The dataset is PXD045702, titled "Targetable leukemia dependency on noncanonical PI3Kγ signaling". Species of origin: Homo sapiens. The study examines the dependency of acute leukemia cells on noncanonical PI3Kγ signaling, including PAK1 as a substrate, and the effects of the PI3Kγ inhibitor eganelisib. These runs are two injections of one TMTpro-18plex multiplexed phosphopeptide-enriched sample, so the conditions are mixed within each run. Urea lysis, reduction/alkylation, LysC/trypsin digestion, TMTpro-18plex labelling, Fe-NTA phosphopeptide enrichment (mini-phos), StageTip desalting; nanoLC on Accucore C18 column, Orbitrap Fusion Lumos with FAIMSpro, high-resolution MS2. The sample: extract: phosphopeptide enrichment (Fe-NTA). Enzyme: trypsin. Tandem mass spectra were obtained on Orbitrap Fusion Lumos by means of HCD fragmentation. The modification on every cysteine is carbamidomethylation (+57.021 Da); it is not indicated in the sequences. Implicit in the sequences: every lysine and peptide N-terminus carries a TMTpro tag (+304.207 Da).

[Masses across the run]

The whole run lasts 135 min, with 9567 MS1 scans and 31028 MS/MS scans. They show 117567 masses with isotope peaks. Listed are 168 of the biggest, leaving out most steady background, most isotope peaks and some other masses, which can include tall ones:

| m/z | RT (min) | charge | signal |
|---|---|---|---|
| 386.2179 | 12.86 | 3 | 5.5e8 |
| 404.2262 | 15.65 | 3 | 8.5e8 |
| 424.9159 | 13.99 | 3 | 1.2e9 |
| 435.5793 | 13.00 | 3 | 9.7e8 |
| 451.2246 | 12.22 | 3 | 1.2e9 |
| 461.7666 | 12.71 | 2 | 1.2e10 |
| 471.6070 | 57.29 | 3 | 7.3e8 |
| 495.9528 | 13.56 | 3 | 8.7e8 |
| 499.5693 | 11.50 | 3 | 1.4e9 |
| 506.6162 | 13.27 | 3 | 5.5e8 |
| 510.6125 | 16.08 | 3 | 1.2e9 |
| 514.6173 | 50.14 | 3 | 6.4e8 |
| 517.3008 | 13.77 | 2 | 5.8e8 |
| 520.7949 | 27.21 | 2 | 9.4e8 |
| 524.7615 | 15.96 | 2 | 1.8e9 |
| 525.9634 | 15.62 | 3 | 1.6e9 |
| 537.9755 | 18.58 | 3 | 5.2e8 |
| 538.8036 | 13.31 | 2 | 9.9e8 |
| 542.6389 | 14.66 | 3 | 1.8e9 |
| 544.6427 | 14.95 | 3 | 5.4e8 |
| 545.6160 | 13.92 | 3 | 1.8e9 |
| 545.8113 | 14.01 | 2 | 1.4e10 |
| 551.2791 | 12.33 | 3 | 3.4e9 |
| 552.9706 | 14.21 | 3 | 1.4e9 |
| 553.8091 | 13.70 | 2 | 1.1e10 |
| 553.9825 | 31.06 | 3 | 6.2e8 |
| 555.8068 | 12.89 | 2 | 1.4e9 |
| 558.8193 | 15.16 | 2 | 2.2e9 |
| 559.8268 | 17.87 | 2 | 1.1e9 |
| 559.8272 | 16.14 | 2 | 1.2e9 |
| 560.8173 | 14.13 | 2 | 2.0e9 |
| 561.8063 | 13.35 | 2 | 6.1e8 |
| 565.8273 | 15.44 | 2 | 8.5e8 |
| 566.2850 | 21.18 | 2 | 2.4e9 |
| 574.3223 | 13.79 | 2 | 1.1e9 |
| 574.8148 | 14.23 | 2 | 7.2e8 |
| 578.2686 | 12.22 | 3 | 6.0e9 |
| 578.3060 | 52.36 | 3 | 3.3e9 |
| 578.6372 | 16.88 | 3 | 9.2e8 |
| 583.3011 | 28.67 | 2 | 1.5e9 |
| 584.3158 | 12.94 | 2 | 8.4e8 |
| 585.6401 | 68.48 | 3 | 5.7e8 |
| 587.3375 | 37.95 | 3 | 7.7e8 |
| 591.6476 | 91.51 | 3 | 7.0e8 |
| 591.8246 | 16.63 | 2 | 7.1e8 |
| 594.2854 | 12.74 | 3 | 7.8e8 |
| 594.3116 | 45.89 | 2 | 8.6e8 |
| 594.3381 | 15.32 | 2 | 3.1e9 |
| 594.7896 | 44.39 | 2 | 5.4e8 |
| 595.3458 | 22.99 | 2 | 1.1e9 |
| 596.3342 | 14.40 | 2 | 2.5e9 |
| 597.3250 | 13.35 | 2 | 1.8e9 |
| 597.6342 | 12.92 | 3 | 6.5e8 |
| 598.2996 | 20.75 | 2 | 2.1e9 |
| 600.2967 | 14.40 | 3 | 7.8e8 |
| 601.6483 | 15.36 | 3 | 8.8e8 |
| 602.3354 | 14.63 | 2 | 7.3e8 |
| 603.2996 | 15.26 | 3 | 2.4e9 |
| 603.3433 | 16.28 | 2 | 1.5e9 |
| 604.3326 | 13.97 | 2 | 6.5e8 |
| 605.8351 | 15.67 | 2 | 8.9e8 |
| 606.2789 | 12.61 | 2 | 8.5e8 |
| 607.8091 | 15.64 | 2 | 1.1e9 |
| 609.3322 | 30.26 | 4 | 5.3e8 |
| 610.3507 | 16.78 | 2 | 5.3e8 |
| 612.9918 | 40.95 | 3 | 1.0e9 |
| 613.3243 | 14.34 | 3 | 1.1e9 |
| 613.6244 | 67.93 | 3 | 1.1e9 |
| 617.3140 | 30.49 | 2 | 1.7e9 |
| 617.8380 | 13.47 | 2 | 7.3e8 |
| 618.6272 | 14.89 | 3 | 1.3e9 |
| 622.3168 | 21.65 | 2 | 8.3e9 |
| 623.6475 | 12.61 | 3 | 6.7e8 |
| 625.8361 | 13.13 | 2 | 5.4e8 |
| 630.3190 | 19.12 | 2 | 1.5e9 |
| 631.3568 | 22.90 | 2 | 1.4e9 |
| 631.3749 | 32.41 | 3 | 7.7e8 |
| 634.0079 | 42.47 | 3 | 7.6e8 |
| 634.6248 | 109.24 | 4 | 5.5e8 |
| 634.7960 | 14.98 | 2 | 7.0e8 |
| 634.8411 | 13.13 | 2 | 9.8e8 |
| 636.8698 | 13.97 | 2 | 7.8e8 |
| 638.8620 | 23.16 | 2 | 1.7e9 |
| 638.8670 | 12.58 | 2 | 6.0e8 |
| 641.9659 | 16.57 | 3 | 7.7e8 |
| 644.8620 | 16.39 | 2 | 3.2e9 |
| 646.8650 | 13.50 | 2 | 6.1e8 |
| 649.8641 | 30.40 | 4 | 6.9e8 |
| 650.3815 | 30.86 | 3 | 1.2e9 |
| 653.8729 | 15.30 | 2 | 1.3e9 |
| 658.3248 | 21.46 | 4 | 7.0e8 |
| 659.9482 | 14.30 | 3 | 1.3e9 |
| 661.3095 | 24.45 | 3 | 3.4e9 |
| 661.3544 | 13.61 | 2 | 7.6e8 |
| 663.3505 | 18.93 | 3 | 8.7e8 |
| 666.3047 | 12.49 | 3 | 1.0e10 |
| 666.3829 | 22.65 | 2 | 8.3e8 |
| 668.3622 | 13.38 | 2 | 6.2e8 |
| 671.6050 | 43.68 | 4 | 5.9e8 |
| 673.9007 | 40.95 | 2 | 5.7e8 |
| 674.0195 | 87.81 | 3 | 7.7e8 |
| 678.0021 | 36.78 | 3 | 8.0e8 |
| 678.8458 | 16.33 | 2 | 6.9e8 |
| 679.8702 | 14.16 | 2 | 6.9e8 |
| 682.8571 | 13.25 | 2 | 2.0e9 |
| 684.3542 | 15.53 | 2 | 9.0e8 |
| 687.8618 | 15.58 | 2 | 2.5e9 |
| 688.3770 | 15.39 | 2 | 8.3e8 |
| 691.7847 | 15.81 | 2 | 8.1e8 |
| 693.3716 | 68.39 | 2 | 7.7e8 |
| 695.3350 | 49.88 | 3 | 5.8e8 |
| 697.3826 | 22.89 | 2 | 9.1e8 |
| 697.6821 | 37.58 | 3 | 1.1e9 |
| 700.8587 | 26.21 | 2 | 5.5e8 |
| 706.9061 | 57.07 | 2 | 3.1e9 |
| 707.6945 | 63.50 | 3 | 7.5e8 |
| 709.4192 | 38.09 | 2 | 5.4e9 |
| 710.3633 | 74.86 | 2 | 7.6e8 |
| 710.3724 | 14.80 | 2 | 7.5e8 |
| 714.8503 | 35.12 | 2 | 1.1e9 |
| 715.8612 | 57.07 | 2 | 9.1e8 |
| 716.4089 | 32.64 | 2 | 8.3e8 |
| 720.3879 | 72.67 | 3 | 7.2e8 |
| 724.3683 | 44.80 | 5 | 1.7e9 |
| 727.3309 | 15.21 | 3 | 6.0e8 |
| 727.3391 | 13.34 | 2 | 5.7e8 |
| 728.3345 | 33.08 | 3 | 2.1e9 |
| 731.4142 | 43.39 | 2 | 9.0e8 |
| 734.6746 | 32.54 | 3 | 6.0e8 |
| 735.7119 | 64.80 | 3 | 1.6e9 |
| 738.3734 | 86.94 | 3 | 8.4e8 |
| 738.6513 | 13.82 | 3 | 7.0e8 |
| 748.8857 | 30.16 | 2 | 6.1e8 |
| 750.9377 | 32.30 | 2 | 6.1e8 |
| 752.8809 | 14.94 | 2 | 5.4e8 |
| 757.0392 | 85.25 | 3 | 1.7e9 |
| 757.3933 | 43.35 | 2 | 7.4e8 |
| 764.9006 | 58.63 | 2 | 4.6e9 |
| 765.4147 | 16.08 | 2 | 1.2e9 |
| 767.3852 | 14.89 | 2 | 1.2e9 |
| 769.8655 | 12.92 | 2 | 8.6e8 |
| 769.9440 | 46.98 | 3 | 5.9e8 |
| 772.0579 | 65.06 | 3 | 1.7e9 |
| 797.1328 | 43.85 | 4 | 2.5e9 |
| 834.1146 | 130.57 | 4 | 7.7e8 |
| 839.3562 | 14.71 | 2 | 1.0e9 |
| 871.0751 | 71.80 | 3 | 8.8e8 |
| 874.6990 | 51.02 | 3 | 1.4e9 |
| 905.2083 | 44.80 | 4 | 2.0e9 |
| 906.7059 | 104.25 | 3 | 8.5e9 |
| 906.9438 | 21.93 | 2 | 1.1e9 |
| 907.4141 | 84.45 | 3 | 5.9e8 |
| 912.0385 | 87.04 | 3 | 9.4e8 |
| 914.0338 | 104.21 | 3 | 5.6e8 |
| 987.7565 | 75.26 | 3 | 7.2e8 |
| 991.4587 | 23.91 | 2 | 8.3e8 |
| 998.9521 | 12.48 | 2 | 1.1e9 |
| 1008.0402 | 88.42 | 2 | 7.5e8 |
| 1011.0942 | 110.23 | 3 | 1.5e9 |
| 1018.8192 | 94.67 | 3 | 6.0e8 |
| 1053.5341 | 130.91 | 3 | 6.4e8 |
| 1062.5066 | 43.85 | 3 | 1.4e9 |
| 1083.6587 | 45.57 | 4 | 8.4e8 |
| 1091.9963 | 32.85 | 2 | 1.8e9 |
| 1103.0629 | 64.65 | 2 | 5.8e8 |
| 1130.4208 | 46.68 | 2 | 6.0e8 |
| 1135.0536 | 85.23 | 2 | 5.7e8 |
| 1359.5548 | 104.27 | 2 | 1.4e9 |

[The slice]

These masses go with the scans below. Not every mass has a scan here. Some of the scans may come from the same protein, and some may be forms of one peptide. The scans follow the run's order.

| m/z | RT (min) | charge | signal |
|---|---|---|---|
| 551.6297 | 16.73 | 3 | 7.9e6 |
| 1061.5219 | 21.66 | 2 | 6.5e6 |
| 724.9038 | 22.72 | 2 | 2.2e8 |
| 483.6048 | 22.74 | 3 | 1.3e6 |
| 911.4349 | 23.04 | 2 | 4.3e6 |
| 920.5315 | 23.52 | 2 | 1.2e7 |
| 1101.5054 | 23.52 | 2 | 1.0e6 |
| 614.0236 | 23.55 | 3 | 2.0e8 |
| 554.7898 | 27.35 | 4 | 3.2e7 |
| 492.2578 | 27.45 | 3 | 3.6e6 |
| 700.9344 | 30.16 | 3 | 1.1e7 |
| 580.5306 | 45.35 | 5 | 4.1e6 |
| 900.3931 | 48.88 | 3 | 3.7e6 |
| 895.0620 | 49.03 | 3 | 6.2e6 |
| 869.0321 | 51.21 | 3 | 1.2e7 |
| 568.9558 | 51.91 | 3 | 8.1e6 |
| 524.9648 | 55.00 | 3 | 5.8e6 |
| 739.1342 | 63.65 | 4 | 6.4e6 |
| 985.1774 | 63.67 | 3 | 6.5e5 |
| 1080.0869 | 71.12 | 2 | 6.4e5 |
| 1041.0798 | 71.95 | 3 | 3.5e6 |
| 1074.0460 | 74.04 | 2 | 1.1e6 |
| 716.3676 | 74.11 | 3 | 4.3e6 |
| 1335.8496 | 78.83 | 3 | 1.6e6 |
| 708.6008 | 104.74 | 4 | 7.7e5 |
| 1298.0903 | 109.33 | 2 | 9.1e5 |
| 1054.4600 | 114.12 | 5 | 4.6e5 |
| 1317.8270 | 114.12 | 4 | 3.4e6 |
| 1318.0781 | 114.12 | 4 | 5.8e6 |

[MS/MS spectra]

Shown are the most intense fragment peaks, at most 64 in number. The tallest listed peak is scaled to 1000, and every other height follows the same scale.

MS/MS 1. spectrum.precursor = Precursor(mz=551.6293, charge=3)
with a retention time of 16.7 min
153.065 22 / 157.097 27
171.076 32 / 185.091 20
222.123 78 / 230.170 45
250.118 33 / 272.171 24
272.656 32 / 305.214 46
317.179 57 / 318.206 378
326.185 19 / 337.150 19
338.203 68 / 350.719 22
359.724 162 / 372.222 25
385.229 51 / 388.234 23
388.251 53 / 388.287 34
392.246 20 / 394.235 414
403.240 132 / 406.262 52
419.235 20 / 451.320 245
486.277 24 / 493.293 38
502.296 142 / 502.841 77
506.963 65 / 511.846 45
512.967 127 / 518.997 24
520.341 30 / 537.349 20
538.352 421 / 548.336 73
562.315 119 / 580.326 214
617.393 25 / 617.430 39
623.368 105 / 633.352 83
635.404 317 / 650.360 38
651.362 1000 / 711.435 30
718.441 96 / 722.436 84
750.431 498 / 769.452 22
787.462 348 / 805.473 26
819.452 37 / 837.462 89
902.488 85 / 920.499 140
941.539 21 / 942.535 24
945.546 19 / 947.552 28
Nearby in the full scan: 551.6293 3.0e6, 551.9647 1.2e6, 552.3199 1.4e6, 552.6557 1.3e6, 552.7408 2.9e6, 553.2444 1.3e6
What each peak is:
| m/z | ion |
|---|---|
| 451.320 | y(1) |
| 538.352 | y(2) |
| 635.404 | y(3) |
| 318.206 | y(3)++ |
| 406.262 | b(1) |
| 493.293 | b(2) |
| 580.326 | b(3) |
| 651.362 | b(4) |
| 750.431 | b(5) |
| 837.462 | b(6) |
| 520.341 | y(2)-H2O |
| 617.393 | y(3)-H2O |
| 718.441 | y(4)-H3PO4 |
| 359.724 | y(4)-H3PO4++ |
| 805.473 | y(5)-H3PO4 |
| 403.240 | y(5)-H3PO4++ |
| 562.315 | b(3)-H2O |
| 633.352 | b(4)-H2O |
| 819.452 | b(6)-H2O |
| 920.499 | b(7)-H3PO4 |
| 623.368 | a(4) |
| 722.436 | a(5) |
| 157.097 | internal PS-CO |
| 185.091 | internal PS |
| 305.214 | tag ion |
Possible sequences:
1. TSSAVST(+79.97)PSK (very strong)

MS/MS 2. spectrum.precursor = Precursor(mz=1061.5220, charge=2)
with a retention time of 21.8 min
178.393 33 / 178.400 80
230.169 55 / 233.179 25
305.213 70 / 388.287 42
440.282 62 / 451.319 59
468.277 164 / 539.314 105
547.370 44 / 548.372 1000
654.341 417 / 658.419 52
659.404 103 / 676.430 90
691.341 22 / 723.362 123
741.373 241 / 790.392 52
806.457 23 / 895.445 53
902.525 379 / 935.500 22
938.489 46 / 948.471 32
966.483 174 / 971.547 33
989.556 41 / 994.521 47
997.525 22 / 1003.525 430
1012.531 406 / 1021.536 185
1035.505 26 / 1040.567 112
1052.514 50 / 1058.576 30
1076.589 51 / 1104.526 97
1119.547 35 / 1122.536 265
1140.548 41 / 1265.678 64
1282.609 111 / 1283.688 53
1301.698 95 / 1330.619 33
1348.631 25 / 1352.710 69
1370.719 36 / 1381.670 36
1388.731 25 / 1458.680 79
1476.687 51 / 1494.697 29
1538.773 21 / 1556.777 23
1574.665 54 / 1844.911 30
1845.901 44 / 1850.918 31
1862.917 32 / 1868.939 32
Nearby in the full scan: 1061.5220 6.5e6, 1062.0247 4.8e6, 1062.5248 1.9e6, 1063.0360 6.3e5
What each peak is:
| m/z | ion |
|---|---|
| 451.319 | y(1) |
| 548.372 | y(2) |
| 676.430 | y(3) |
| 902.525 | y(5) |
| 989.556 | y(6) |
| 1381.670 | y(10) |
| 691.341 | y(10)++ |
| 468.277 | b(1) |
| 539.314 | b(2) |
| 654.341 | b(3) |
| 741.373 | b(4) |
| 895.445 | b(6) |
| 966.483 | b(7) |
| 1574.665 | b(12) |
| 658.419 | y(3)-H2O |
| 659.404 | y(3)-NH3 |
| 971.547 | y(6)-H2O |
| 1058.576 | y(7)-H3PO4 |
| 1283.688 | y(10)-H3PO4 |
| 1370.719 | y(11)-H3PO4 |
| 1556.777 | y(13)-H3PO4 |
| 723.362 | b(4)-H2O |
| 948.471 | b(7)-H2O |
| 1035.505 | b(8)-H3PO4 |
| 1122.536 | b(9)-H3PO4 |
| 1348.631 | b(11)-H3PO4 |
| 1476.687 | b(12)-H3PO4 |
| 440.282 | a(1) |
| 938.489 | a(7) |
| 1012.531 | precursor-H3PO4++ |
| 1052.514 | precursor-H2O++ |
| 305.213 | tag ion |
Possible sequences:
1. YADSPGAS(+79.97)SPEQPK (moderate)
2. YADSPGASS(+79.97)PEQPK (very weak)
The site of the modification is ambiguous.

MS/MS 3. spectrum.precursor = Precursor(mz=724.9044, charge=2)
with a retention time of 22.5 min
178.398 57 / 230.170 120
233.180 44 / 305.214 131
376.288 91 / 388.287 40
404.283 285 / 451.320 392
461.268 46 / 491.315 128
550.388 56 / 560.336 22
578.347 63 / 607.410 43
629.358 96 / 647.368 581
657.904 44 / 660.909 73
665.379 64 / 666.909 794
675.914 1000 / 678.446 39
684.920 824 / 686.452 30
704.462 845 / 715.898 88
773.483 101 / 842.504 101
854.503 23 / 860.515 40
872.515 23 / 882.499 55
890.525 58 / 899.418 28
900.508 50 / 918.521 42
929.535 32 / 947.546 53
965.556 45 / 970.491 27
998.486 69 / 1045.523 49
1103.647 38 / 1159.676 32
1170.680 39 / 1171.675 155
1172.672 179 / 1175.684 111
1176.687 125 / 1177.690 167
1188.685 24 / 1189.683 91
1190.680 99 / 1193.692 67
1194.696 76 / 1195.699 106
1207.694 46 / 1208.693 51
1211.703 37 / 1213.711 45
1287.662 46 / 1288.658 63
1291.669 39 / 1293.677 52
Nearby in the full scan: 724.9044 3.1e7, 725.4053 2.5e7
What each peak is:
| m/z | ion |
|---|---|
| 451.320 | y(1) |
| 550.388 | y(2) |
| 607.410 | y(3) |
| 704.462 | y(4) |
| 1045.523 | y(7) |
| 404.283 | b(1) |
| 491.315 | b(2) |
| 578.347 | b(3) |
| 899.418 | b(6) |
| 998.486 | b(7) |
| 686.452 | y(4)-H2O |
| 773.483 | y(5)-H3PO4 |
| 860.515 | y(6)-H3PO4 |
| 947.546 | y(7)-H3PO4 |
| 560.336 | b(3)-H2O |
| 647.368 | b(4)-H3PO4 |
| 900.508 | b(7)-H3PO4 |
| 376.288 | a(1) |
| 970.491 | a(7) |
| 675.914 | precursor-H3PO4++ |
| 715.898 | precursor-H2O++ |
| 305.214 | tag ion |
Possible sequences:
1. VSSS(+79.97)PGVK (very strong)

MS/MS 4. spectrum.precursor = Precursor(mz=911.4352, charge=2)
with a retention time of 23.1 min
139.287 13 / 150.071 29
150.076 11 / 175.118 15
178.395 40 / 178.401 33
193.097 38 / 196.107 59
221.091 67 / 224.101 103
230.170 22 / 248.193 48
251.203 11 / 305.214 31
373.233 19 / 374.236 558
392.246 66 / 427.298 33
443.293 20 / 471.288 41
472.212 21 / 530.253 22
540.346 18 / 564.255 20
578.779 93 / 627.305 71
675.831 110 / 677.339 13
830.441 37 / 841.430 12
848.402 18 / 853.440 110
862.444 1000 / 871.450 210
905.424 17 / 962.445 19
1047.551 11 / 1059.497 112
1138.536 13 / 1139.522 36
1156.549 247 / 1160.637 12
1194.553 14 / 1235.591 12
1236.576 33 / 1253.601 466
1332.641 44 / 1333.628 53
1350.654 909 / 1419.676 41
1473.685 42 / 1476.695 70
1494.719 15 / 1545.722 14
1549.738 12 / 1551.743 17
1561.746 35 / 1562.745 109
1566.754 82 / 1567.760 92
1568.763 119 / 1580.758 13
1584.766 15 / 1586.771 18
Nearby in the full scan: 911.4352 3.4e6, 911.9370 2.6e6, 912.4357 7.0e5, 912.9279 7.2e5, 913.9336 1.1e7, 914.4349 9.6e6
What each peak is:
| m/z | ion |
|---|---|
| 175.118 | y(1) |
| 564.255 | y(5) |
| 677.339 | y(6) |
| 848.402 | y(8) |
| 905.424 | y(9) |
| 962.445 | y(10) |
| 1059.497 | y(11) |
| 530.253 | y(11)++ |
| 1156.549 | y(12) |
| 578.779 | y(12)++ |
| 1253.601 | y(13) |
| 627.305 | y(13)++ |
| 1350.654 | y(14) |
| 675.831 | y(14)++ |
| 472.212 | b(1) |
| 1138.536 | y(12)-H2O |
| 1139.522 | y(12)-NH3 |
| 1235.591 | y(13)-H2O |
| 1236.576 | y(13)-NH3 |
| 1332.641 | y(14)-H2O |
| 1333.628 | y(14)-NH3 |
| 471.288 | b(2)-H3PO4 |
| 1047.551 | b(9)-H3PO4 |
| 1160.637 | b(10)-H3PO4 |
| 862.444 | precursor-H3PO4++ |
| 305.214 | tag ion |
Possible sequences:
1. S(+79.97)PPPPGGGNLGMNSR (very strong)

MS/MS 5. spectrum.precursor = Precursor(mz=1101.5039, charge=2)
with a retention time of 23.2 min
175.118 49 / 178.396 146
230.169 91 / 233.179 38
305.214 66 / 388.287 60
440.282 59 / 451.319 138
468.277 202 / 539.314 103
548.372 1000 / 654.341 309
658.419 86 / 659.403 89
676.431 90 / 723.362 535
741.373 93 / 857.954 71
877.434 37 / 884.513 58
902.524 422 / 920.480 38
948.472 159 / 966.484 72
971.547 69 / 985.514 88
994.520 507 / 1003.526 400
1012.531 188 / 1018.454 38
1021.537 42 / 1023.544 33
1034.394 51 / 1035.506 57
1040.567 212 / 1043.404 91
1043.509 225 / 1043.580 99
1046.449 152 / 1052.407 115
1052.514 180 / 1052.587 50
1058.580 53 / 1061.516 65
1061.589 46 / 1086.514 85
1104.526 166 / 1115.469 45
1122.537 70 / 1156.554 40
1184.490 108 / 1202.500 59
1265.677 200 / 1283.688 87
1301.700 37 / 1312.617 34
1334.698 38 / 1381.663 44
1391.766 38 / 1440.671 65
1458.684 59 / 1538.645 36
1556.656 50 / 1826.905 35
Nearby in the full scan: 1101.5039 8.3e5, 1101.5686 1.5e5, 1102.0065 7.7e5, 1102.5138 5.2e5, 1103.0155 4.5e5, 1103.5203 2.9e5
What each peak is:
| m/z | ion |
|---|---|
| 451.319 | y(1) |
| 548.372 | y(2) |
| 676.431 | y(3) |
| 902.524 | y(5) |
| 1156.554 | y(7) |
| 1381.663 | y(10) |
| 468.277 | b(1) |
| 539.314 | b(2) |
| 654.341 | b(3) |
| 1046.449 | b(7) |
| 658.419 | y(3)-H2O |
| 659.403 | y(3)-NH3 |
| 884.513 | y(5)-H2O |
| 971.547 | y(6)-H3PO4 |
| 1058.580 | y(7)-H3PO4 |
| 1283.688 | y(10)-H3PO4 |
| 723.362 | b(4)-H3PO4 |
| 877.434 | b(6)-H3PO4 |
| 948.472 | b(7)-H3PO4 |
| 1035.506 | b(8)-H3PO4 |
| 1115.469 | b(8)-H2O |
| 1202.500 | b(9)-H3PO4 |
| 1556.656 | b(12)-H3PO4 |
| 440.282 | a(1) |
| 1018.454 | a(7) |
| 1052.514 | precursor-H3PO4++ |
| 305.214 | tag ion |
Possible sequences:
1. YADS(+79.97)PGASS(+79.97)PEQPK (very strong)

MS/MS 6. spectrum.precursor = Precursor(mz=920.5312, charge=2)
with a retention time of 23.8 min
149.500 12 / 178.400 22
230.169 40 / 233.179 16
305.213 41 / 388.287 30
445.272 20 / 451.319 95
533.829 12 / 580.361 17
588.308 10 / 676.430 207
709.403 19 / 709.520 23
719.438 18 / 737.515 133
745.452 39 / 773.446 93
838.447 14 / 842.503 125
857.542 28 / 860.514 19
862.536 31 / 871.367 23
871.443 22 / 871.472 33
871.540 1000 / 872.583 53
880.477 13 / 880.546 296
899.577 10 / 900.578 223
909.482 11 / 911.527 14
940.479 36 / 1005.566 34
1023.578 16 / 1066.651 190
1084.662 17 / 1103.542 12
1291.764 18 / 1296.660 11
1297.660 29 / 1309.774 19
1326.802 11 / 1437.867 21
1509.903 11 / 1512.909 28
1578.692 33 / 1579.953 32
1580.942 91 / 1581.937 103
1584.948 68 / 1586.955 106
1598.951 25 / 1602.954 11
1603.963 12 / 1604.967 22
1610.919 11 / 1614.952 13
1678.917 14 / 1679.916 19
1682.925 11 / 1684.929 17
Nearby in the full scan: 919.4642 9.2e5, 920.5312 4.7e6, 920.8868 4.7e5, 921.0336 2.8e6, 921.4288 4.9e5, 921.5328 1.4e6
What each peak is:
| m/z | ion |
|---|---|
| 451.319 | y(1) |
| 676.430 | y(3) |
| 940.479 | y(5) |
| 1103.542 | y(6) |
| 737.515 | b(1) |
| 900.578 | b(2) |
| 745.452 | y(4)-H3PO4 |
| 842.503 | y(5)-H3PO4 |
| 1005.566 | y(6)-H3PO4 |
| 1066.651 | b(4)-H3PO4 |
| 533.829 | b(4)-H3PO4++ |
| 1291.764 | b(6)-H3PO4 |
| 709.520 | a(1) |
| 872.583 | a(2) |
| 871.540 | precursor-H3PO4++ |
| 911.527 | precursor-H2O++ |
| 305.213 | tag ion |
Possible sequences:
1. KYPS(+79.97)PQK (very strong)

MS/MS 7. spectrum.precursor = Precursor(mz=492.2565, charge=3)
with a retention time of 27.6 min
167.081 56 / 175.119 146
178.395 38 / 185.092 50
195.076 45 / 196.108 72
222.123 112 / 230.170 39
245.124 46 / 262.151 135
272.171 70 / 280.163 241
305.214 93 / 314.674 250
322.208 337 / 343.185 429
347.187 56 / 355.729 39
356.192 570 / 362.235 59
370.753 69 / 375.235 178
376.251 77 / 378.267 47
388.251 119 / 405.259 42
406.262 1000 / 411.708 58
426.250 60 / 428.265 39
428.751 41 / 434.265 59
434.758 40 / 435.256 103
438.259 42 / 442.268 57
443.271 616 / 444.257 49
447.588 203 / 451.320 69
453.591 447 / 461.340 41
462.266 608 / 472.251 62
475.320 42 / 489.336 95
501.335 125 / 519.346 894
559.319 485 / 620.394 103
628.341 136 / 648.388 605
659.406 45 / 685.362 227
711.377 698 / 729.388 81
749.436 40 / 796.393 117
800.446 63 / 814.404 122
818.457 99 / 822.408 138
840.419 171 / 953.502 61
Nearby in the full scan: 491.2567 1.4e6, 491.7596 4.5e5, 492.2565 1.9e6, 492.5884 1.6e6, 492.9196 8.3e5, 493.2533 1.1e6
What each peak is:
| m/z | ion |
|---|---|
| 175.119 | y(1) |
| 262.151 | y(2) |
| 375.235 | y(3) |
| 462.266 | y(4) |
| 559.319 | y(5) |
| 280.163 | y(5)++ |
| 406.262 | b(1) |
| 519.346 | b(2) |
| 648.388 | b(3) |
| 749.436 | b(4) |
| 245.124 | y(2)-NH3 |
| 444.257 | y(4)-H2O |
| 628.341 | y(6)-H3PO4 |
| 314.674 | y(6)-H3PO4++ |
| 729.388 | y(7)-H3PO4 |
| 501.335 | b(2)-H2O |
| 818.457 | b(5)-H3PO4 |
| 378.267 | a(1) |
| 620.394 | a(3) |
| 167.081 | internal PS-H2O |
| 185.092 | internal PS |
| 305.214 | tag ion |
Possible sequences:
1. TIETS(+79.97)PSLSR (strong)

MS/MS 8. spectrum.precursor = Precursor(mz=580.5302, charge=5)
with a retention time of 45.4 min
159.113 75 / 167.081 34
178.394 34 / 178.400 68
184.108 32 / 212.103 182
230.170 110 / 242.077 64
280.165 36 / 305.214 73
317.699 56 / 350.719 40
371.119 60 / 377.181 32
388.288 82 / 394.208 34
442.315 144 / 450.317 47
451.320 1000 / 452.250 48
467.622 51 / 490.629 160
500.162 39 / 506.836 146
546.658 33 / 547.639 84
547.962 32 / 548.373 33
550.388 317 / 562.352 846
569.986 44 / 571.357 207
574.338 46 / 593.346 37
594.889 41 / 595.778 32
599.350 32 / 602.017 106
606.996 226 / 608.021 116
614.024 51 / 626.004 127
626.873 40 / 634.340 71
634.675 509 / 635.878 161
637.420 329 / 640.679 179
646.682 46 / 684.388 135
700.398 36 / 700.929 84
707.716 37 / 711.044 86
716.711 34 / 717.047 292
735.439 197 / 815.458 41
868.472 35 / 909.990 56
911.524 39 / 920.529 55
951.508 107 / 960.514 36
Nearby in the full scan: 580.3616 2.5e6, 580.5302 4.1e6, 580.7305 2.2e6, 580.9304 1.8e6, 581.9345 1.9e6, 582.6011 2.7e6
What each peak is:
| m/z | ion |
|---|---|
| 451.320 | y(1) |
| 550.388 | y(2) |
| 637.420 | y(3) |
| 594.889 | b(5)++ |
| 700.929 | b(7)++ |
| 467.622 | b(7)+++ |
| 868.472 | b(10)++ |
| 646.682 | b(12)+++ |
| 717.047 | b(14)+++ |
| 735.439 | b(8)-H3PO4++ |
| 909.990 | b(11)-H2O++ |
| 920.529 | b(12)-H3PO4++ |
| 960.514 | b(12)-H2O++ |
| 305.214 | tag ion |
Possible sequences:
1. TKPPRPDS(+79.97)PATTPNISVK (very strong)

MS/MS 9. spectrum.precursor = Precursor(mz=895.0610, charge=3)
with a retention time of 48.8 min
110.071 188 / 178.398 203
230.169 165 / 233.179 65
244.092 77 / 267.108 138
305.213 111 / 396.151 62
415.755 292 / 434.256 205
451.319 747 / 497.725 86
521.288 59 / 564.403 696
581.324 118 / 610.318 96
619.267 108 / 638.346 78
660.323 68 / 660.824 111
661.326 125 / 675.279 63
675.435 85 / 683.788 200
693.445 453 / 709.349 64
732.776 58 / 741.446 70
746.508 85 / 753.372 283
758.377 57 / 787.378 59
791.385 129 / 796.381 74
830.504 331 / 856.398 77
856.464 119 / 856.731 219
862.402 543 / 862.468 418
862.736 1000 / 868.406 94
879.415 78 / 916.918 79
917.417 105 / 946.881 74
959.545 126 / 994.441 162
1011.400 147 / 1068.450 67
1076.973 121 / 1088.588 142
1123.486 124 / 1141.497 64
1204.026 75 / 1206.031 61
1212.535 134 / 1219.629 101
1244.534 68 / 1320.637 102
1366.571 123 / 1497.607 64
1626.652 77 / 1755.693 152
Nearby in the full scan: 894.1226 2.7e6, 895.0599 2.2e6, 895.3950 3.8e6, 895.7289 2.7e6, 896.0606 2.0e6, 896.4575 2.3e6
What each peak is:
| m/z | ion |
|---|---|
| 451.319 | y(1) |
| 564.403 | y(2) |
| 693.445 | y(3) |
| 830.504 | y(4) |
| 415.755 | y(4)++ |
| 959.545 | y(5) |
| 1088.588 | y(6) |
| 1219.629 | y(7) |
| 610.318 | y(7)++ |
| 796.381 | y(10)++ |
| 434.256 | b(1) |
| 581.324 | b(2) |
| 638.346 | b(3) |
| 753.372 | b(4) |
| 675.435 | y(3)-H2O |
| 787.378 | y(10)-H2O++ |
| 916.918 | y(13)-H3PO4++ |
| 879.415 | b(6)-H3PO4 |
| 994.441 | b(7)-H3PO4 |
| 1123.486 | b(8)-H3PO4 |
| 1366.571 | b(10)-H3PO4 |
| 1497.607 | b(11)-H3PO4 |
| 1626.652 | b(12)-H3PO4 |
| 1755.693 | b(13)-H3PO4 |
| 946.881 | b(14)-H3PO4++ |
| 1011.400 | b(15)-H3PO4++ |
| 862.402 | precursor-H3PO4+++ |
| 244.092 | internal EN |
| 267.108 | internal EH |
| 396.151 | internal EEH |
| 110.071 | imm. H |
| 305.213 | tag ion |
| 862.736 | precursor-H3PO4+++ isotope |
| 917.417 | y(13)-H3PO4++ isotope |
Possible sequences:
1. EFGDGS(+79.97)DENEMEEHELK (very strong)

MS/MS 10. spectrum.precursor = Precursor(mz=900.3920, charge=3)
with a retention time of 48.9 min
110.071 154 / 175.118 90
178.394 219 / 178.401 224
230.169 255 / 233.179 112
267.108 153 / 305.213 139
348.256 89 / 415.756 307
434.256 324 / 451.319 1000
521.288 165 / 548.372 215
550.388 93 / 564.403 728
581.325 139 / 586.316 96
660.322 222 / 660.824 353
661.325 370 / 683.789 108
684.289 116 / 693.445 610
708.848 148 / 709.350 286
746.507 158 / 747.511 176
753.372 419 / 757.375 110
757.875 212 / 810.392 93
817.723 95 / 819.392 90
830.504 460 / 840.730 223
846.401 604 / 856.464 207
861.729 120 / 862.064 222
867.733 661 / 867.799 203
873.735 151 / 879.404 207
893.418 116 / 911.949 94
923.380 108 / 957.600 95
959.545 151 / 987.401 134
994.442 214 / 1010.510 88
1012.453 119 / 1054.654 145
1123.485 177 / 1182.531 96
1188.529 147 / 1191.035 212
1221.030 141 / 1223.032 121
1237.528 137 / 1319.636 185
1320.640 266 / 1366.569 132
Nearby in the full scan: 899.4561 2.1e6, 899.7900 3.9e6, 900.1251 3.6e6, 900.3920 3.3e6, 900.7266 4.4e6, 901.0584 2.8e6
Against scan 9, the neutral mass is about 15.99 Da heavier. The peaks in common include scan 9's b(2), b(4), y(1), y(2), y(3), y(4), y(4)++ and y(5).
What each peak is:
| m/z | ion |
|---|---|
| 451.319 | y(1) |
| 564.403 | y(2) |
| 693.445 | y(3) |
| 830.504 | y(4) |
| 415.756 | y(4)++ |
| 959.545 | y(5) |
| 434.256 | b(1) |
| 581.325 | b(2) |
| 753.372 | b(4) |
| 810.392 | b(5) |
| 994.442 | b(7)-H3PO4 |
| 1123.485 | b(8)-H3PO4 |
| 1237.528 | b(9)-H3PO4 |
| 1366.569 | b(10)-H3PO4 |
| 867.733 | precursor-H3PO4+++ |
| 267.108 | internal EH |
| 110.071 | imm. H |
| 305.213 | tag ion |
Possible sequences:
1. EFGDGS(+79.97)DENEM(+15.99)EEHELK (very strong)

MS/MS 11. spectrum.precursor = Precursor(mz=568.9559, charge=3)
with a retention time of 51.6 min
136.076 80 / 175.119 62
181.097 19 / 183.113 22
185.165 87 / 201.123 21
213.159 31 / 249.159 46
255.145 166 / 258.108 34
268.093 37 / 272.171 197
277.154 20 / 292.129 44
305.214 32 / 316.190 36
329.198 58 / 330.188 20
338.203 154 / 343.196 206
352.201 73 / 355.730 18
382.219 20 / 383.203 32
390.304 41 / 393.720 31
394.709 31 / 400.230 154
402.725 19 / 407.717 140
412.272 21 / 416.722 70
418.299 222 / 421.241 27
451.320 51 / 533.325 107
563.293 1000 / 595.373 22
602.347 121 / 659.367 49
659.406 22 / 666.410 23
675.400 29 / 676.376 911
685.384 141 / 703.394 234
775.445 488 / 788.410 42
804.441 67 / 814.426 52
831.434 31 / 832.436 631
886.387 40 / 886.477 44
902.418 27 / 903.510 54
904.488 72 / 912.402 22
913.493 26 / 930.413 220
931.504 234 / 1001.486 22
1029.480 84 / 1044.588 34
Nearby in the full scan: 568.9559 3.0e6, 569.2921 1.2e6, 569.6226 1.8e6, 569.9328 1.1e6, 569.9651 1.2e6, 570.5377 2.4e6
What each peak is:
| m/z | ion |
|---|---|
| 175.119 | y(1) |
| 272.171 | y(2) |
| 400.230 | y(3) |
| 563.293 | y(4) |
| 676.376 | y(5) |
| 775.445 | y(6) |
| 904.488 | y(7) |
| 418.299 | b(1) |
| 533.325 | b(2) |
| 930.413 | b(5) |
| 1029.480 | b(6) |
| 255.145 | y(2)-NH3 |
| 382.219 | y(3)-H2O |
| 383.203 | y(3)-NH3 |
| 886.477 | y(7)-H2O |
| 602.347 | b(3)-H3PO4 |
| 703.394 | b(4)-H3PO4 |
| 832.436 | b(5)-H3PO4 |
| 912.402 | b(5)-H2O |
| 931.504 | b(6)-H3PO4 |
| 1044.588 | b(7)-H3PO4 |
| 390.304 | a(1) |
| 902.418 | a(5) |
| 1001.486 | a(6) |
| 185.165 | internal VI-CO |
| 213.159 | internal VI |
| 249.159 | internal IY-CO |
| 277.154 | internal IY |
| 292.129 | internal YQ |
| 136.076 | imm. Y |
| 305.214 | tag ion |
Possible sequences:
1. IDS(+79.97)TEVIYQPR (very strong)

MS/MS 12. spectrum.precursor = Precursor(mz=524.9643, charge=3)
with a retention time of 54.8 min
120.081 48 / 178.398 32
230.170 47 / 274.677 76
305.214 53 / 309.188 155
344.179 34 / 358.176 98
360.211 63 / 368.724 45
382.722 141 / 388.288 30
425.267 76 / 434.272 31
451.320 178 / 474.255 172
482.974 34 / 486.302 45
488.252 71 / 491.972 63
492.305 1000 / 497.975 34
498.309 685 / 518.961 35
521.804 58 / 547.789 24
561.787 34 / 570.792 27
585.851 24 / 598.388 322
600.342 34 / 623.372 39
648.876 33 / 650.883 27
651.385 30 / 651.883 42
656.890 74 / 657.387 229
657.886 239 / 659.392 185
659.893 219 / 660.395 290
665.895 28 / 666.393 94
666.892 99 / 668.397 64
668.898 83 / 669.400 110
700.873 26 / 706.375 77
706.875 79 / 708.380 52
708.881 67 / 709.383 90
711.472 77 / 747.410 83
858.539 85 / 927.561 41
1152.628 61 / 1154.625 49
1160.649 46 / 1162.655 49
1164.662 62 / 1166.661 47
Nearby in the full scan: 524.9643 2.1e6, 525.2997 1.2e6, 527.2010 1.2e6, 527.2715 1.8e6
What each peak is:
| m/z | ion |
|---|---|
| 451.320 | y(1) |
| 598.388 | y(2) |
| 711.472 | y(3) |
| 858.539 | y(4) |
| 274.677 | b(2)++ |
| 358.176 | b(3)++ |
| 488.252 | b(5)++ |
| 561.787 | b(6)++ |
| 927.561 | y(5)-H3PO4 |
| 309.188 | b(3)-H3PO4++ |
| 382.722 | b(4)-H3PO4++ |
| 492.305 | precursor-H3PO4+++ |
| 518.961 | precursor-H2O+++ |
| 120.081 | imm. F |
| 305.214 | tag ion |
Possible sequences:
1. SRS(+79.97)FIFK (strong)

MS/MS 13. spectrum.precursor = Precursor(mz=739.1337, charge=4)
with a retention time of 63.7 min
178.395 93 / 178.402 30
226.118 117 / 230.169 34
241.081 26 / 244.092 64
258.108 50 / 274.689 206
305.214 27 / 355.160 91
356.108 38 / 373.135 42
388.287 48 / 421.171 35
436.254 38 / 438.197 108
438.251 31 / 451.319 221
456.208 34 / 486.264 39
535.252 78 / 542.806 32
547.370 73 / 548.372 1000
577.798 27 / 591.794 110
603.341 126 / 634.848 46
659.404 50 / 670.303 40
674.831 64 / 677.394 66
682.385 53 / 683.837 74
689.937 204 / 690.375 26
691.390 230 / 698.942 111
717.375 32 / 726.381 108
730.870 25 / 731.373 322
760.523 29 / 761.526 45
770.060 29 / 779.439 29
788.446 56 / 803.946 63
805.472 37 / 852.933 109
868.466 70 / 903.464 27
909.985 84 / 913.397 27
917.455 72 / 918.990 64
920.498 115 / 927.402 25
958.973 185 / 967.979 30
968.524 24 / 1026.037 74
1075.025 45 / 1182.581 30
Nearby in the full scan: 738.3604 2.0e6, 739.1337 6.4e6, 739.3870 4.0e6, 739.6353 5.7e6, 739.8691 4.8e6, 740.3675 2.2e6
What each peak is:
| m/z | ion |
|---|---|
| 451.319 | y(1) |
| 548.372 | y(2) |
| 274.689 | y(2)++ |
| 805.472 | y(4) |
| 920.498 | y(5) |
| 913.397 | b(6) |
| 535.252 | b(7)++ |
| 1182.581 | b(8) |
| 591.794 | b(8)++ |
| 683.837 | b(10)++ |
| 852.933 | b(13)++ |
| 917.455 | b(14)++ |
| 967.979 | b(15)++ |
| 1075.025 | b(17)++ |
| 659.404 | y(3)-H2O |
| 788.446 | y(4)-NH3 |
| 903.464 | y(5)-NH3 |
| 603.341 | b(4)-H3PO4 |
| 486.264 | b(7)-H3PO4++ |
| 542.806 | b(8)-H3PO4++ |
| 634.848 | b(10)-H3PO4++ |
| 674.831 | b(10)-H2O++ |
| 691.390 | b(11)-H3PO4++ |
| 731.373 | b(11)-H2O++ |
| 803.946 | b(13)-H3PO4++ |
| 868.466 | b(14)-H3PO4++ |
| 918.990 | b(15)-H3PO4++ |
| 958.973 | b(15)-H2O++ |
| 968.524 | b(16)-H3PO4++ |
| 1026.037 | b(17)-H3PO4++ |
| 226.118 | internal PQ |
| 244.092 | internal DQ |
| 258.108 | internal QE |
| 355.160 | internal PQE |
| 373.135 | internal DQE |
| 456.208 | internal PQET |
| 670.303 | internal PQETVD |
| 305.214 | tag ion |
Possible sequences:
1. ASAS(+79.97)PDRIPSLPQETVDQEPK (strong)
2. AS(+79.97)ASPDRIPSLPQETVDQEPK (very weak)
The site of the modification is ambiguous.

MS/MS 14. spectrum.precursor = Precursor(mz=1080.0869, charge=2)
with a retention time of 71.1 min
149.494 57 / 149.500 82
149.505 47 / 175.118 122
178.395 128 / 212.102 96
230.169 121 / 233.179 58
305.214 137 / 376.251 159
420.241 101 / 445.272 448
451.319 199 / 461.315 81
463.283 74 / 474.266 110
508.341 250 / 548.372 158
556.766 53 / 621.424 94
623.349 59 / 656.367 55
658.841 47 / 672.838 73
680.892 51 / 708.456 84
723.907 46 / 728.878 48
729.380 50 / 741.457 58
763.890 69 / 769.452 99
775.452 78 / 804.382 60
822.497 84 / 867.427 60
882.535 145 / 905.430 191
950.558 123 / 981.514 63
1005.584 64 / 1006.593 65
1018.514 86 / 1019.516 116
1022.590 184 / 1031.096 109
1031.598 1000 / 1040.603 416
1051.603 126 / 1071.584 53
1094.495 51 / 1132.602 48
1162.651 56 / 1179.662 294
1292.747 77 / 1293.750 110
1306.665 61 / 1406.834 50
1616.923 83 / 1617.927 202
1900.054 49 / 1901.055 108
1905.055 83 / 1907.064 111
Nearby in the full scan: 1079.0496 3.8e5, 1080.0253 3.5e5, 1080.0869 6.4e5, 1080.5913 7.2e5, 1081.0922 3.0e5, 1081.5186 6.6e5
What each peak is:
| m/z | ion |
|---|---|
| 451.319 | y(1) |
| 508.341 | y(2) |
| 621.424 | y(3) |
| 708.456 | y(4) |
| 822.497 | y(5) |
| 950.558 | y(7) |
| 1051.603 | y(8) |
| 1179.662 | y(10) |
| 1292.747 | y(11) |
| 1616.923 | y(14) |
| 376.251 | b(1) |
| 867.427 | b(5) |
| 445.272 | b(2)-H3PO4 |
| 656.367 | b(4)-H3PO4 |
| 769.452 | b(5)-H3PO4 |
| 882.535 | b(6)-H3PO4 |
| 1019.516 | b(7)-H2O |
| 1031.096 | precursor-H3PO4++ |
| 1071.584 | precursor-NH3++ |
| 305.214 | tag ion |
| 1293.750 | y(11) isotope |
Possible sequences:
1. AS(+79.97)PNLIGATGANSLGK (very strong)

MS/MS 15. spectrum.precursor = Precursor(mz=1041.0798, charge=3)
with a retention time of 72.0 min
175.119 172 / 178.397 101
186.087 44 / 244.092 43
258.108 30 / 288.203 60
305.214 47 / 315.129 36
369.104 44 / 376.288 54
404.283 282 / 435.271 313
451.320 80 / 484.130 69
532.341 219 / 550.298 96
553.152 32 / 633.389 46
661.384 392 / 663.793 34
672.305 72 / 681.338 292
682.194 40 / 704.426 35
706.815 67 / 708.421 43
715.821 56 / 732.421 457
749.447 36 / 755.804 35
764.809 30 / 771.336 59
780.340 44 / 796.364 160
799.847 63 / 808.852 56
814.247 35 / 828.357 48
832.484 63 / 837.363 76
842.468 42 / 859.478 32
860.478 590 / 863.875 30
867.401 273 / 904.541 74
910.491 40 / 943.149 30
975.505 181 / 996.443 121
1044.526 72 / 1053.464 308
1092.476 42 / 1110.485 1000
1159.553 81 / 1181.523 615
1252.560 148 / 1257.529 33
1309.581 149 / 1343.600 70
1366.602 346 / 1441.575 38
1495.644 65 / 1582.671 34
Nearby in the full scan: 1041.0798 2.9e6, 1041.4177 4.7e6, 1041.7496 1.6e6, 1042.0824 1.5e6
What each peak is:
| m/z | ion |
|---|---|
| 175.119 | y(1) |
| 288.203 | y(2) |
| 435.271 | y(3) |
| 550.298 | y(4) |
| 681.338 | y(5) |
| 796.364 | y(6) |
| 867.401 | y(7) |
| 996.443 | y(8) |
| 1053.464 | y(9) |
| 1110.485 | y(10) |
| 1181.523 | y(11) |
| 1252.560 | y(12) |
| 1309.581 | y(13) |
| 1366.602 | y(14) |
| 1495.644 | y(15) |
| 1582.671 | y(16) |
| 404.283 | b(1) |
| 532.341 | b(2) |
| 661.384 | b(3) |
| 732.421 | b(4) |
| 860.478 | b(5) |
| 975.505 | b(6) |
| 1257.529 | b(8) |
| 1092.476 | y(10)-H2O |
| 842.468 | b(5)-H2O |
| 1044.526 | b(7)-H3PO4 |
| 1159.553 | b(8)-H3PO4 |
| 1441.575 | b(10)-H3PO4 |
| 376.288 | a(1) |
| 633.389 | a(3) |
| 704.426 | a(4) |
| 832.484 | a(5) |
| 186.087 | internal GGA |
| 244.092 | internal QD |
| 258.108 | internal QE |
| 315.129 | internal AQD |
| 305.214 | tag ion |
Possible sequences:
1. VQEAQDS(+79.97)DS(+79.97)DSEGGAAGGEADMDFLR (strong)
2. VQEAQDS(+79.97)DSDS(+79.97)EGGAAGGEADMDFLR (very weak)
The site of the modification is ambiguous.

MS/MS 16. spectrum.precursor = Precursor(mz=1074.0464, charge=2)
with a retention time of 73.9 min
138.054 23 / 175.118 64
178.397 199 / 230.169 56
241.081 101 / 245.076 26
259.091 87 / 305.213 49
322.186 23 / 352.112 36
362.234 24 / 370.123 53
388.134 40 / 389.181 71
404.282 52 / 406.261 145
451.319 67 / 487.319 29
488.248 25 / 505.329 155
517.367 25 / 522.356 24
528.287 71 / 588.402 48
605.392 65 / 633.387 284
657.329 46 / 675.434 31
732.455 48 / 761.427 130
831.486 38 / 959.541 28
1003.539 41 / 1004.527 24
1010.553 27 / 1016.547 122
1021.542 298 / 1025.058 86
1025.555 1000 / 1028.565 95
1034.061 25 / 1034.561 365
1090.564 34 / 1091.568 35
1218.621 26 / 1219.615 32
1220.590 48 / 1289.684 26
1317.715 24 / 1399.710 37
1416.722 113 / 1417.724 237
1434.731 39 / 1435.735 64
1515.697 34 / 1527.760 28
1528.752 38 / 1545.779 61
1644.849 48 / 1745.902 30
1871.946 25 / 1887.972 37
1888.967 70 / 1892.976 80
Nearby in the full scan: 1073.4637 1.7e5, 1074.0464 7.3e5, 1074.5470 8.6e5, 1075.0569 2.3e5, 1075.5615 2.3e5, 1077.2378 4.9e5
What each peak is:
| m/z | ion |
|---|---|
| 175.118 | y(1) |
| 322.186 | y(2) |
| 761.427 | y(6) |
| 1021.542 | y(8) |
| 406.261 | b(1) |
| 505.329 | b(2) |
| 633.387 | b(3) |
| 831.486 | b(5) |
| 959.541 | b(6) |
| 1003.539 | y(8)-H2O |
| 1090.564 | y(9)-H3PO4 |
| 1218.621 | y(10)-H3PO4 |
| 1416.722 | y(12)-H3PO4 |
| 487.319 | b(2)-H2O |
| 1028.565 | b(7)-H3PO4 |
| 605.392 | a(3) |
| 1025.058 | precursor-H3PO4++ |
| 305.213 | tag ion |
| 1091.568 | y(9)-H3PO4 isotope |
| 1219.615 | y(10)-H3PO4 isotope |
Possible sequences:
1. TVQPTQS(+79.97)PYPTQLFR (very strong)

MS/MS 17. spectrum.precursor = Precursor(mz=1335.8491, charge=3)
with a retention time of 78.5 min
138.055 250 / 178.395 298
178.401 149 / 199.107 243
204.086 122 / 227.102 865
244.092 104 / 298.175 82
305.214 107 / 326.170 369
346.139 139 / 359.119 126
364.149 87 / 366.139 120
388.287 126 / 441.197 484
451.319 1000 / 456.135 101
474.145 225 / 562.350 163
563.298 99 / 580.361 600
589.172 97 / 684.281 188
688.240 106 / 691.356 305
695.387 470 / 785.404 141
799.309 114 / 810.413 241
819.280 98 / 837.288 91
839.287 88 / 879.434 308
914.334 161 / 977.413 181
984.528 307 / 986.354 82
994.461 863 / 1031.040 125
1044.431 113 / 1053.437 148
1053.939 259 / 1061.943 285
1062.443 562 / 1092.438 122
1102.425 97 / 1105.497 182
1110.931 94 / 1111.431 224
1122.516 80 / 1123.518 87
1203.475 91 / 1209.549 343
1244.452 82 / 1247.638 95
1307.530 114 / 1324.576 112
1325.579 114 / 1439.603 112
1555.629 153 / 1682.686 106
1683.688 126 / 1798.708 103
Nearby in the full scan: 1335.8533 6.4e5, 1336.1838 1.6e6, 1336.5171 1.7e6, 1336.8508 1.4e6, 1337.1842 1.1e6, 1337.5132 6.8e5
What each peak is: nothing assigned
Possible sequences: no reliable match

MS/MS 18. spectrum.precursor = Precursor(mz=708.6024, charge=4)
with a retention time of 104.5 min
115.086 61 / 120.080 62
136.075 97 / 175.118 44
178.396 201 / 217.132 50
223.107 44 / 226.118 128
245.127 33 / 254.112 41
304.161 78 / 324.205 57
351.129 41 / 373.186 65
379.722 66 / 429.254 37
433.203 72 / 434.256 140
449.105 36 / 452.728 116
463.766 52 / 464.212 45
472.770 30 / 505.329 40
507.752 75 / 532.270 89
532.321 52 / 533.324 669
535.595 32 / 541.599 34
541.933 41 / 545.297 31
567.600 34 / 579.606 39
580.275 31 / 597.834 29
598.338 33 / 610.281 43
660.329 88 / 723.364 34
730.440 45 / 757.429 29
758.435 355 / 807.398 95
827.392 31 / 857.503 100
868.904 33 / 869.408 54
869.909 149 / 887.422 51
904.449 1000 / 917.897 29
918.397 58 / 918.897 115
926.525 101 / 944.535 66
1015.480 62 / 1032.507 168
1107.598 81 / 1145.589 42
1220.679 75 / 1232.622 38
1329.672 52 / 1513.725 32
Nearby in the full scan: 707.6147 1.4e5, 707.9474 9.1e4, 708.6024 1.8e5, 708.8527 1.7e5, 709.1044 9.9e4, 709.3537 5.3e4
What each peak is:
| m/z | ion |
|---|---|
| 175.118 | y(1) |
| 304.161 | y(2) |
| 433.203 | y(3) |
| 532.270 | y(4) |
| 660.329 | y(5) |
| 807.398 | y(6) |
| 904.449 | y(7) |
| 452.728 | y(7)++ |
| 1032.507 | y(8) |
| 1145.589 | y(9) |
| 1232.622 | y(10) |
| 1329.672 | y(11) |
| 434.256 | b(1) |
| 533.324 | b(2) |
| 758.435 | b(4) |
| 857.503 | b(5) |
| 944.535 | b(6) |
| 1107.598 | b(7) |
| 1220.679 | b(8) |
| 887.422 | y(7)-NH3 |
| 1015.480 | y(8)-NH3 |
| 507.752 | y(8)-H2O++ |
| 1513.725 | y(13)-H3PO4 |
| 926.525 | b(6)-H2O |
| 505.329 | a(2) |
| 730.440 | a(4) |
| 217.132 | internal PF-CO |
| 226.118 | internal PQ |
| 245.127 | internal PF |
| 373.186 | internal QPF |
| 120.080 | imm. F |
| 136.075 | imm. Y |
Possible sequences:
1. EVPQVSYLDS(+79.97)PSLQPFQVEER (very strong)

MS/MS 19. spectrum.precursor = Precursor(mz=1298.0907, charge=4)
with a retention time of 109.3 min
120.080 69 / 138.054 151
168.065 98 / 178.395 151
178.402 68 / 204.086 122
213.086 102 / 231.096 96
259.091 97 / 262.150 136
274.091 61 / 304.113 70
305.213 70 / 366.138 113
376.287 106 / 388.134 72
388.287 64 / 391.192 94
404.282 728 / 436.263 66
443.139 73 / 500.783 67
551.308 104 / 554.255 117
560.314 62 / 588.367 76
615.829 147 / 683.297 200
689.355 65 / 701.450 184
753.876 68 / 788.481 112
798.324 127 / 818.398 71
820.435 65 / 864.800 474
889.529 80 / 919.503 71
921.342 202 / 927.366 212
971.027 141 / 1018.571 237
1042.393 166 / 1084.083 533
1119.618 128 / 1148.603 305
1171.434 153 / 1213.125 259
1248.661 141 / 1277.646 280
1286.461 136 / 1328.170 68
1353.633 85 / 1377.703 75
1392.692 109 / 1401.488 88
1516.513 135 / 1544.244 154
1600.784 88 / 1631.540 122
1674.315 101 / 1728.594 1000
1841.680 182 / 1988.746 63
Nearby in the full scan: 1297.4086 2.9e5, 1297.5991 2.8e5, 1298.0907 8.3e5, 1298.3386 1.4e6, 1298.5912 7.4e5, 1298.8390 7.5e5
What each peak is:
| m/z | ion |
|---|---|
| 262.150 | y(2) |
| 391.192 | y(3) |
| 554.255 | y(4) |
| 683.297 | y(5) |
| 798.324 | y(6) |
| 927.366 | y(7) |
| 1042.393 | y(8) |
| 1171.434 | y(9) |
| 1286.461 | y(10) |
| 1401.488 | y(11) |
| 1516.513 | y(12) |
| 1631.540 | y(13) |
| 1728.594 | y(14) |
| 864.800 | y(14)++ |
| 1841.680 | y(15) |
| 921.342 | y(15)++ |
| 1988.746 | y(16) |
| 404.282 | b(1) |
| 588.367 | b(3) |
| 701.450 | b(4) |
| 788.481 | b(5) |
| 889.529 | b(6) |
| 1018.571 | b(7) |
| 1119.618 | b(8) |
| 1248.661 | b(9) |
| 1377.703 | b(10) |
| 1084.083 | b(14)++ |
| 1148.603 | b(15)++ |
| 1213.125 | b(16)++ |
| 1277.646 | b(17)++ |
| 1328.170 | b(18)++ |
| 1392.692 | b(19)++ |
| 1544.244 | b(22)++ |
| 1600.784 | b(23)++ |
| 1674.315 | b(24)++ |
| 376.287 | a(1) |
| 213.086 | internal PD |
| 231.096 | internal TE |
| 259.091 | internal EE |
| 304.113 | internal TSD |
| 388.134 | internal EEE |
| 443.139 | internal PDDD |
| 820.435 | internal KEEE |
| 120.080 | imm. F |
| 305.213 | tag ion |
Possible sequences:
1. VPSISTETEEEEVKEEETETSDLFLPDDDDEDEDEYESR via the M+1 peak (very strong)

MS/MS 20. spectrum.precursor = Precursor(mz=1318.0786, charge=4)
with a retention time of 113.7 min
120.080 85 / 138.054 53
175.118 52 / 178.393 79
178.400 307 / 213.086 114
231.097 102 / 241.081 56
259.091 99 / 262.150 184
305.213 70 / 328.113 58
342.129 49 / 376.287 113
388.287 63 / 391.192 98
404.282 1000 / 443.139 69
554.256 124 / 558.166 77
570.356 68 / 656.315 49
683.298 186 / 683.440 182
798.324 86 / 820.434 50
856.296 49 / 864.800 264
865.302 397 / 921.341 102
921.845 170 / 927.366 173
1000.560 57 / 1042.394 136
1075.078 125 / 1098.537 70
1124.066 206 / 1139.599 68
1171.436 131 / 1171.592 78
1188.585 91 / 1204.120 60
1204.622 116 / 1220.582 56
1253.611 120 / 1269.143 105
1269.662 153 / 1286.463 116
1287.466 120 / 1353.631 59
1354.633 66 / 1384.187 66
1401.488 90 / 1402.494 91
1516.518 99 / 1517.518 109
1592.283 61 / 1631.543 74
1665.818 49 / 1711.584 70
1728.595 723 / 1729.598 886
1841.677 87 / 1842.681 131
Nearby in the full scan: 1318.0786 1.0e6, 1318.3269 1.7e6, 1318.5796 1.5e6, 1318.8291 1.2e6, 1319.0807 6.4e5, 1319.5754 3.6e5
What each peak is:
| m/z | ion |
|---|---|
| 175.118 | y(1) |
| 262.150 | y(2) |
| 391.192 | y(3) |
| 554.256 | y(4) |
| 683.298 | y(5) |
| 798.324 | y(6) |
| 927.366 | y(7) |
| 1042.394 | y(8) |
| 1171.436 | y(9) |
| 1286.463 | y(10) |
| 1401.488 | y(11) |
| 1516.518 | y(12) |
| 1631.543 | y(13) |
| 1728.595 | y(14) |
| 864.800 | y(14)++ |
| 1841.677 | y(15) |
| 921.341 | y(15)++ |
| 404.282 | b(1) |
| 1098.537 | b(7) |
| 1124.066 | b(14)++ |
| 1188.585 | b(15)++ |
| 570.356 | b(3)-H3PO4 |
| 683.440 | b(4)-H3PO4 |
| 1000.560 | b(7)-H3PO4 |
| 1075.078 | b(14)-H3PO4++ |
| 1139.599 | b(15)-H3PO4++ |
| 1204.120 | b(16)-H3PO4++ |
| 376.287 | a(1) |
| 213.086 | internal PD |
| 231.097 | internal TE |
| 241.081 | internal EE-H2O |
| 259.091 | internal EE |
| 328.113 | internal PDD |
| 443.139 | internal PDDD |
| 558.166 | internal PDDDD |
| 820.434 | internal KEEE |
| 120.080 | imm. F |
| 305.213 | tag ion |
| 865.302 | y(14)++ isotope |
| 921.845 | y(15)++ isotope |
| 1204.622 | b(16)-H3PO4++ isotope |
| 1287.466 | y(10) isotope |
| 1402.494 | y(11) isotope |
| 1517.518 | y(12) isotope |
| 1729.598 | y(14) isotope |
| 1842.681 | y(15) isotope |
Possible sequences:
1. VPS(+79.97)ISTETEEEEVKEEETETSDLFLPDDDDEDEDEYESR via the M+1 peak (strong)
2. VPSIS(+79.97)TETEEEEVKEEETETSDLFLPDDDDEDEDEYESR via the M+1 peak (very weak)
The site of the modification is ambiguous.

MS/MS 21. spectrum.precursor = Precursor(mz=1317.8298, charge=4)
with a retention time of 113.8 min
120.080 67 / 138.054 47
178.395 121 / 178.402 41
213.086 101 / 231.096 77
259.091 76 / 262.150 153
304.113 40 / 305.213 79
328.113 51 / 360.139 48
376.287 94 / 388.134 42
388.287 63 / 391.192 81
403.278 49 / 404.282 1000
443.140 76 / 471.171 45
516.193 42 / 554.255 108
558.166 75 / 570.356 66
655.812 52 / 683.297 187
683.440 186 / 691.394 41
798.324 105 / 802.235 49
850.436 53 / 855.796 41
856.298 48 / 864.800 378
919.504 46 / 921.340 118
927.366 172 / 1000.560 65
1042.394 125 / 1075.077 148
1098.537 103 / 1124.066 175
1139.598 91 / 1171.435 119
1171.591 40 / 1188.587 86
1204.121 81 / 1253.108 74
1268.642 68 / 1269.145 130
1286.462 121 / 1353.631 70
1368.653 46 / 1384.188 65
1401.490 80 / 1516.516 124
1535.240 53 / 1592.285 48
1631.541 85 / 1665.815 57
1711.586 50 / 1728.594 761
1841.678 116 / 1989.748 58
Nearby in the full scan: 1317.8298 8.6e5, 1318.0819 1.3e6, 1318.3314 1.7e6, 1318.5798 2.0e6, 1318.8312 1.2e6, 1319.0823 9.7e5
What each peak is:
| m/z | ion |
|---|---|
| 262.150 | y(2) |
| 391.192 | y(3) |
| 554.255 | y(4) |
| 683.297 | y(5) |
| 798.324 | y(6) |
| 927.366 | y(7) |
| 1042.394 | y(8) |
| 1171.435 | y(9) |
| 1286.462 | y(10) |
| 1401.490 | y(11) |
| 1516.516 | y(12) |
| 1631.541 | y(13) |
| 1728.594 | y(14) |
| 864.800 | y(14)++ |
| 1841.678 | y(15) |
| 921.340 | y(15)++ |
| 404.282 | b(1) |
| 1098.537 | b(7) |
| 1124.066 | b(14)++ |
| 1188.587 | b(15)++ |
| 1253.108 | b(16)++ |
| 855.796 | y(14)-H2O++ |
| 570.356 | b(3)-H3PO4 |
| 683.440 | b(4)-H3PO4 |
| 850.436 | b(5)-H2O |
| 1000.560 | b(7)-H3PO4 |
| 1075.077 | b(14)-H3PO4++ |
| 1139.598 | b(15)-H3PO4++ |
| 1204.121 | b(16)-H3PO4++ |
| 1268.642 | b(17)-H3PO4++ |
| 1535.240 | b(22)-H3PO4++ |
| 376.287 | a(1) |
| 213.086 | internal PD |
| 231.096 | internal TE |
| 259.091 | internal EE |
| 304.113 | internal TSD |
| 328.113 | internal PDD |
| 360.139 | internal ETE |
| 388.134 | internal EEE |
| 443.140 | internal PDDD |
| 558.166 | internal PDDDD |
| 691.394 | internal KEE |
| 120.080 | imm. F |
| 305.213 | tag ion |
| 856.298 | y(14)-H2O++ isotope |
| 1269.145 | b(17)-H3PO4++ isotope |
Possible sequences:
1. VPS(+79.97)ISTETEEEEVKEEETETSDLFLPDDDDEDEDEYESR (strong)

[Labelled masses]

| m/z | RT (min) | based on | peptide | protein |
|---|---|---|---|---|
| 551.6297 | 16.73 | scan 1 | TSSAVST(+79.97)PSK | RBM27 |
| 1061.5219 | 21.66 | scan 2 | YADSPGAS(+79.97)SPEQPK (site uncertain) | ELF1 |
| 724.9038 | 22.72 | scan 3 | VSSS(+79.97)PGVK | ELF1 |
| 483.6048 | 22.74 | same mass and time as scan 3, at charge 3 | VSSS(+79.97)PGVK | ELF1 |
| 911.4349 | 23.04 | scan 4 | S(+79.97)PPPPGGGNLGMNSR | MEF2A |
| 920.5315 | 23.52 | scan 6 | KYPS(+79.97)PQK | RBM27 |
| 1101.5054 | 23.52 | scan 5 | YADS(+79.97)PGASS(+79.97)PEQPK | ELF1 |
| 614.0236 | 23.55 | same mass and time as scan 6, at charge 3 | KYPS(+79.97)PQK | RBM27 |
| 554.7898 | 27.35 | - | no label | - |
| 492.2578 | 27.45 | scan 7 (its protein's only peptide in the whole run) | TIETS(+79.97)PSLSR | FANCI (rests on one peptide) |
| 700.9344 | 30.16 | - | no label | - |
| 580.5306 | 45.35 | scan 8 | TKPPRPDS(+79.97)PATTPNISVK | ELF1 |
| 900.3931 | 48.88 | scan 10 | EFGDGS(+79.97)DENEM(+15.99)EEHELK | DNAJC21 |
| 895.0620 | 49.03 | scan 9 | EFGDGS(+79.97)DENEMEEHELK | DNAJC21 |
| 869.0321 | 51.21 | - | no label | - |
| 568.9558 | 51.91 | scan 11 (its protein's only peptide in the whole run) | IDS(+79.97)TEVIYQPR | STK11 (rests on one peptide) |
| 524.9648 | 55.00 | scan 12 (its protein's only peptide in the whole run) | SRS(+79.97)FIFK | DAPP1 (rests on one peptide) |
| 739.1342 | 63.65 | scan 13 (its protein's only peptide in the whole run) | ASAS(+79.97)PDRIPSLPQETVDQEPK (site uncertain) | ASXL1 (rests on one peptide) |
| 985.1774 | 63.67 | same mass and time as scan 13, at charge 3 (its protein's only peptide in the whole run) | ASAS(+79.97)PDRIPSLPQETVDQEPK (site uncertain) | ASXL1 (rests on one peptide) |
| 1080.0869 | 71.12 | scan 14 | AS(+79.97)PNLIGATGANSLGK | MEF2A |
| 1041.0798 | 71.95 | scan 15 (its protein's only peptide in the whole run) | VQEAQDS(+79.97)DS(+79.97)DSEGGAAGGEADMDFLR (site uncertain) | SIRT2 (rests on one peptide) |
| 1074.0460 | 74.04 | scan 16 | TVQPTQS(+79.97)PYPTQLFR | ELF1 |
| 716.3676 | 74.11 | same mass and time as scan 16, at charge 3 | TVQPTQS(+79.97)PYPTQLFR | ELF1 |
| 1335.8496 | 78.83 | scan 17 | no label | - |
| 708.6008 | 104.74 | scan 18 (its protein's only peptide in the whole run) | EVPQVSYLDS(+79.97)PSLQPFQVEER | ZNF496 (rests on one peptide) |
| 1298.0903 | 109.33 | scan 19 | VPSISTETEEEEVKEEETETSDLFLPDDDDEDEDEYESR via the M+1 peak | RBM27 |
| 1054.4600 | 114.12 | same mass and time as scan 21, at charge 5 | VPS(+79.97)ISTETEEEEVKEEETETSDLFLPDDDDEDEDEYESR | RBM27 |
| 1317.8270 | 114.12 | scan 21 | VPS(+79.97)ISTETEEEEVKEEETETSDLFLPDDDDEDEDEYESR | RBM27 |
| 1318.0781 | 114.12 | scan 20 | VPS(+79.97)ISTETEEEEVKEEETETSDLFLPDDDDEDEDEYESR via the M+1 peak (site uncertain) | RBM27 |

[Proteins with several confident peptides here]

- Scans 1, 6, 19, 20 and 21: 3 peptides of RNA-binding protein 27 (RBM27, Q9P2N5). These scans cover residues 117-123, 882-891 and 1018-1056 of its 1060 residues.
- Scans 2, 3, 5, 8 and 16: 4 peptides of ETS-related transcription factor Elf-1 (ELF1, P32519). These scans cover residues 160-173, 180-197, 331-338 and 370-384 of its 619 residues.
- Scans 4 and 14: 2 peptides of Myocyte-specific enhancer factor 2A (MEF2A, Q02078). These scans cover residues 234-249 and 255-269 of its 507 residues.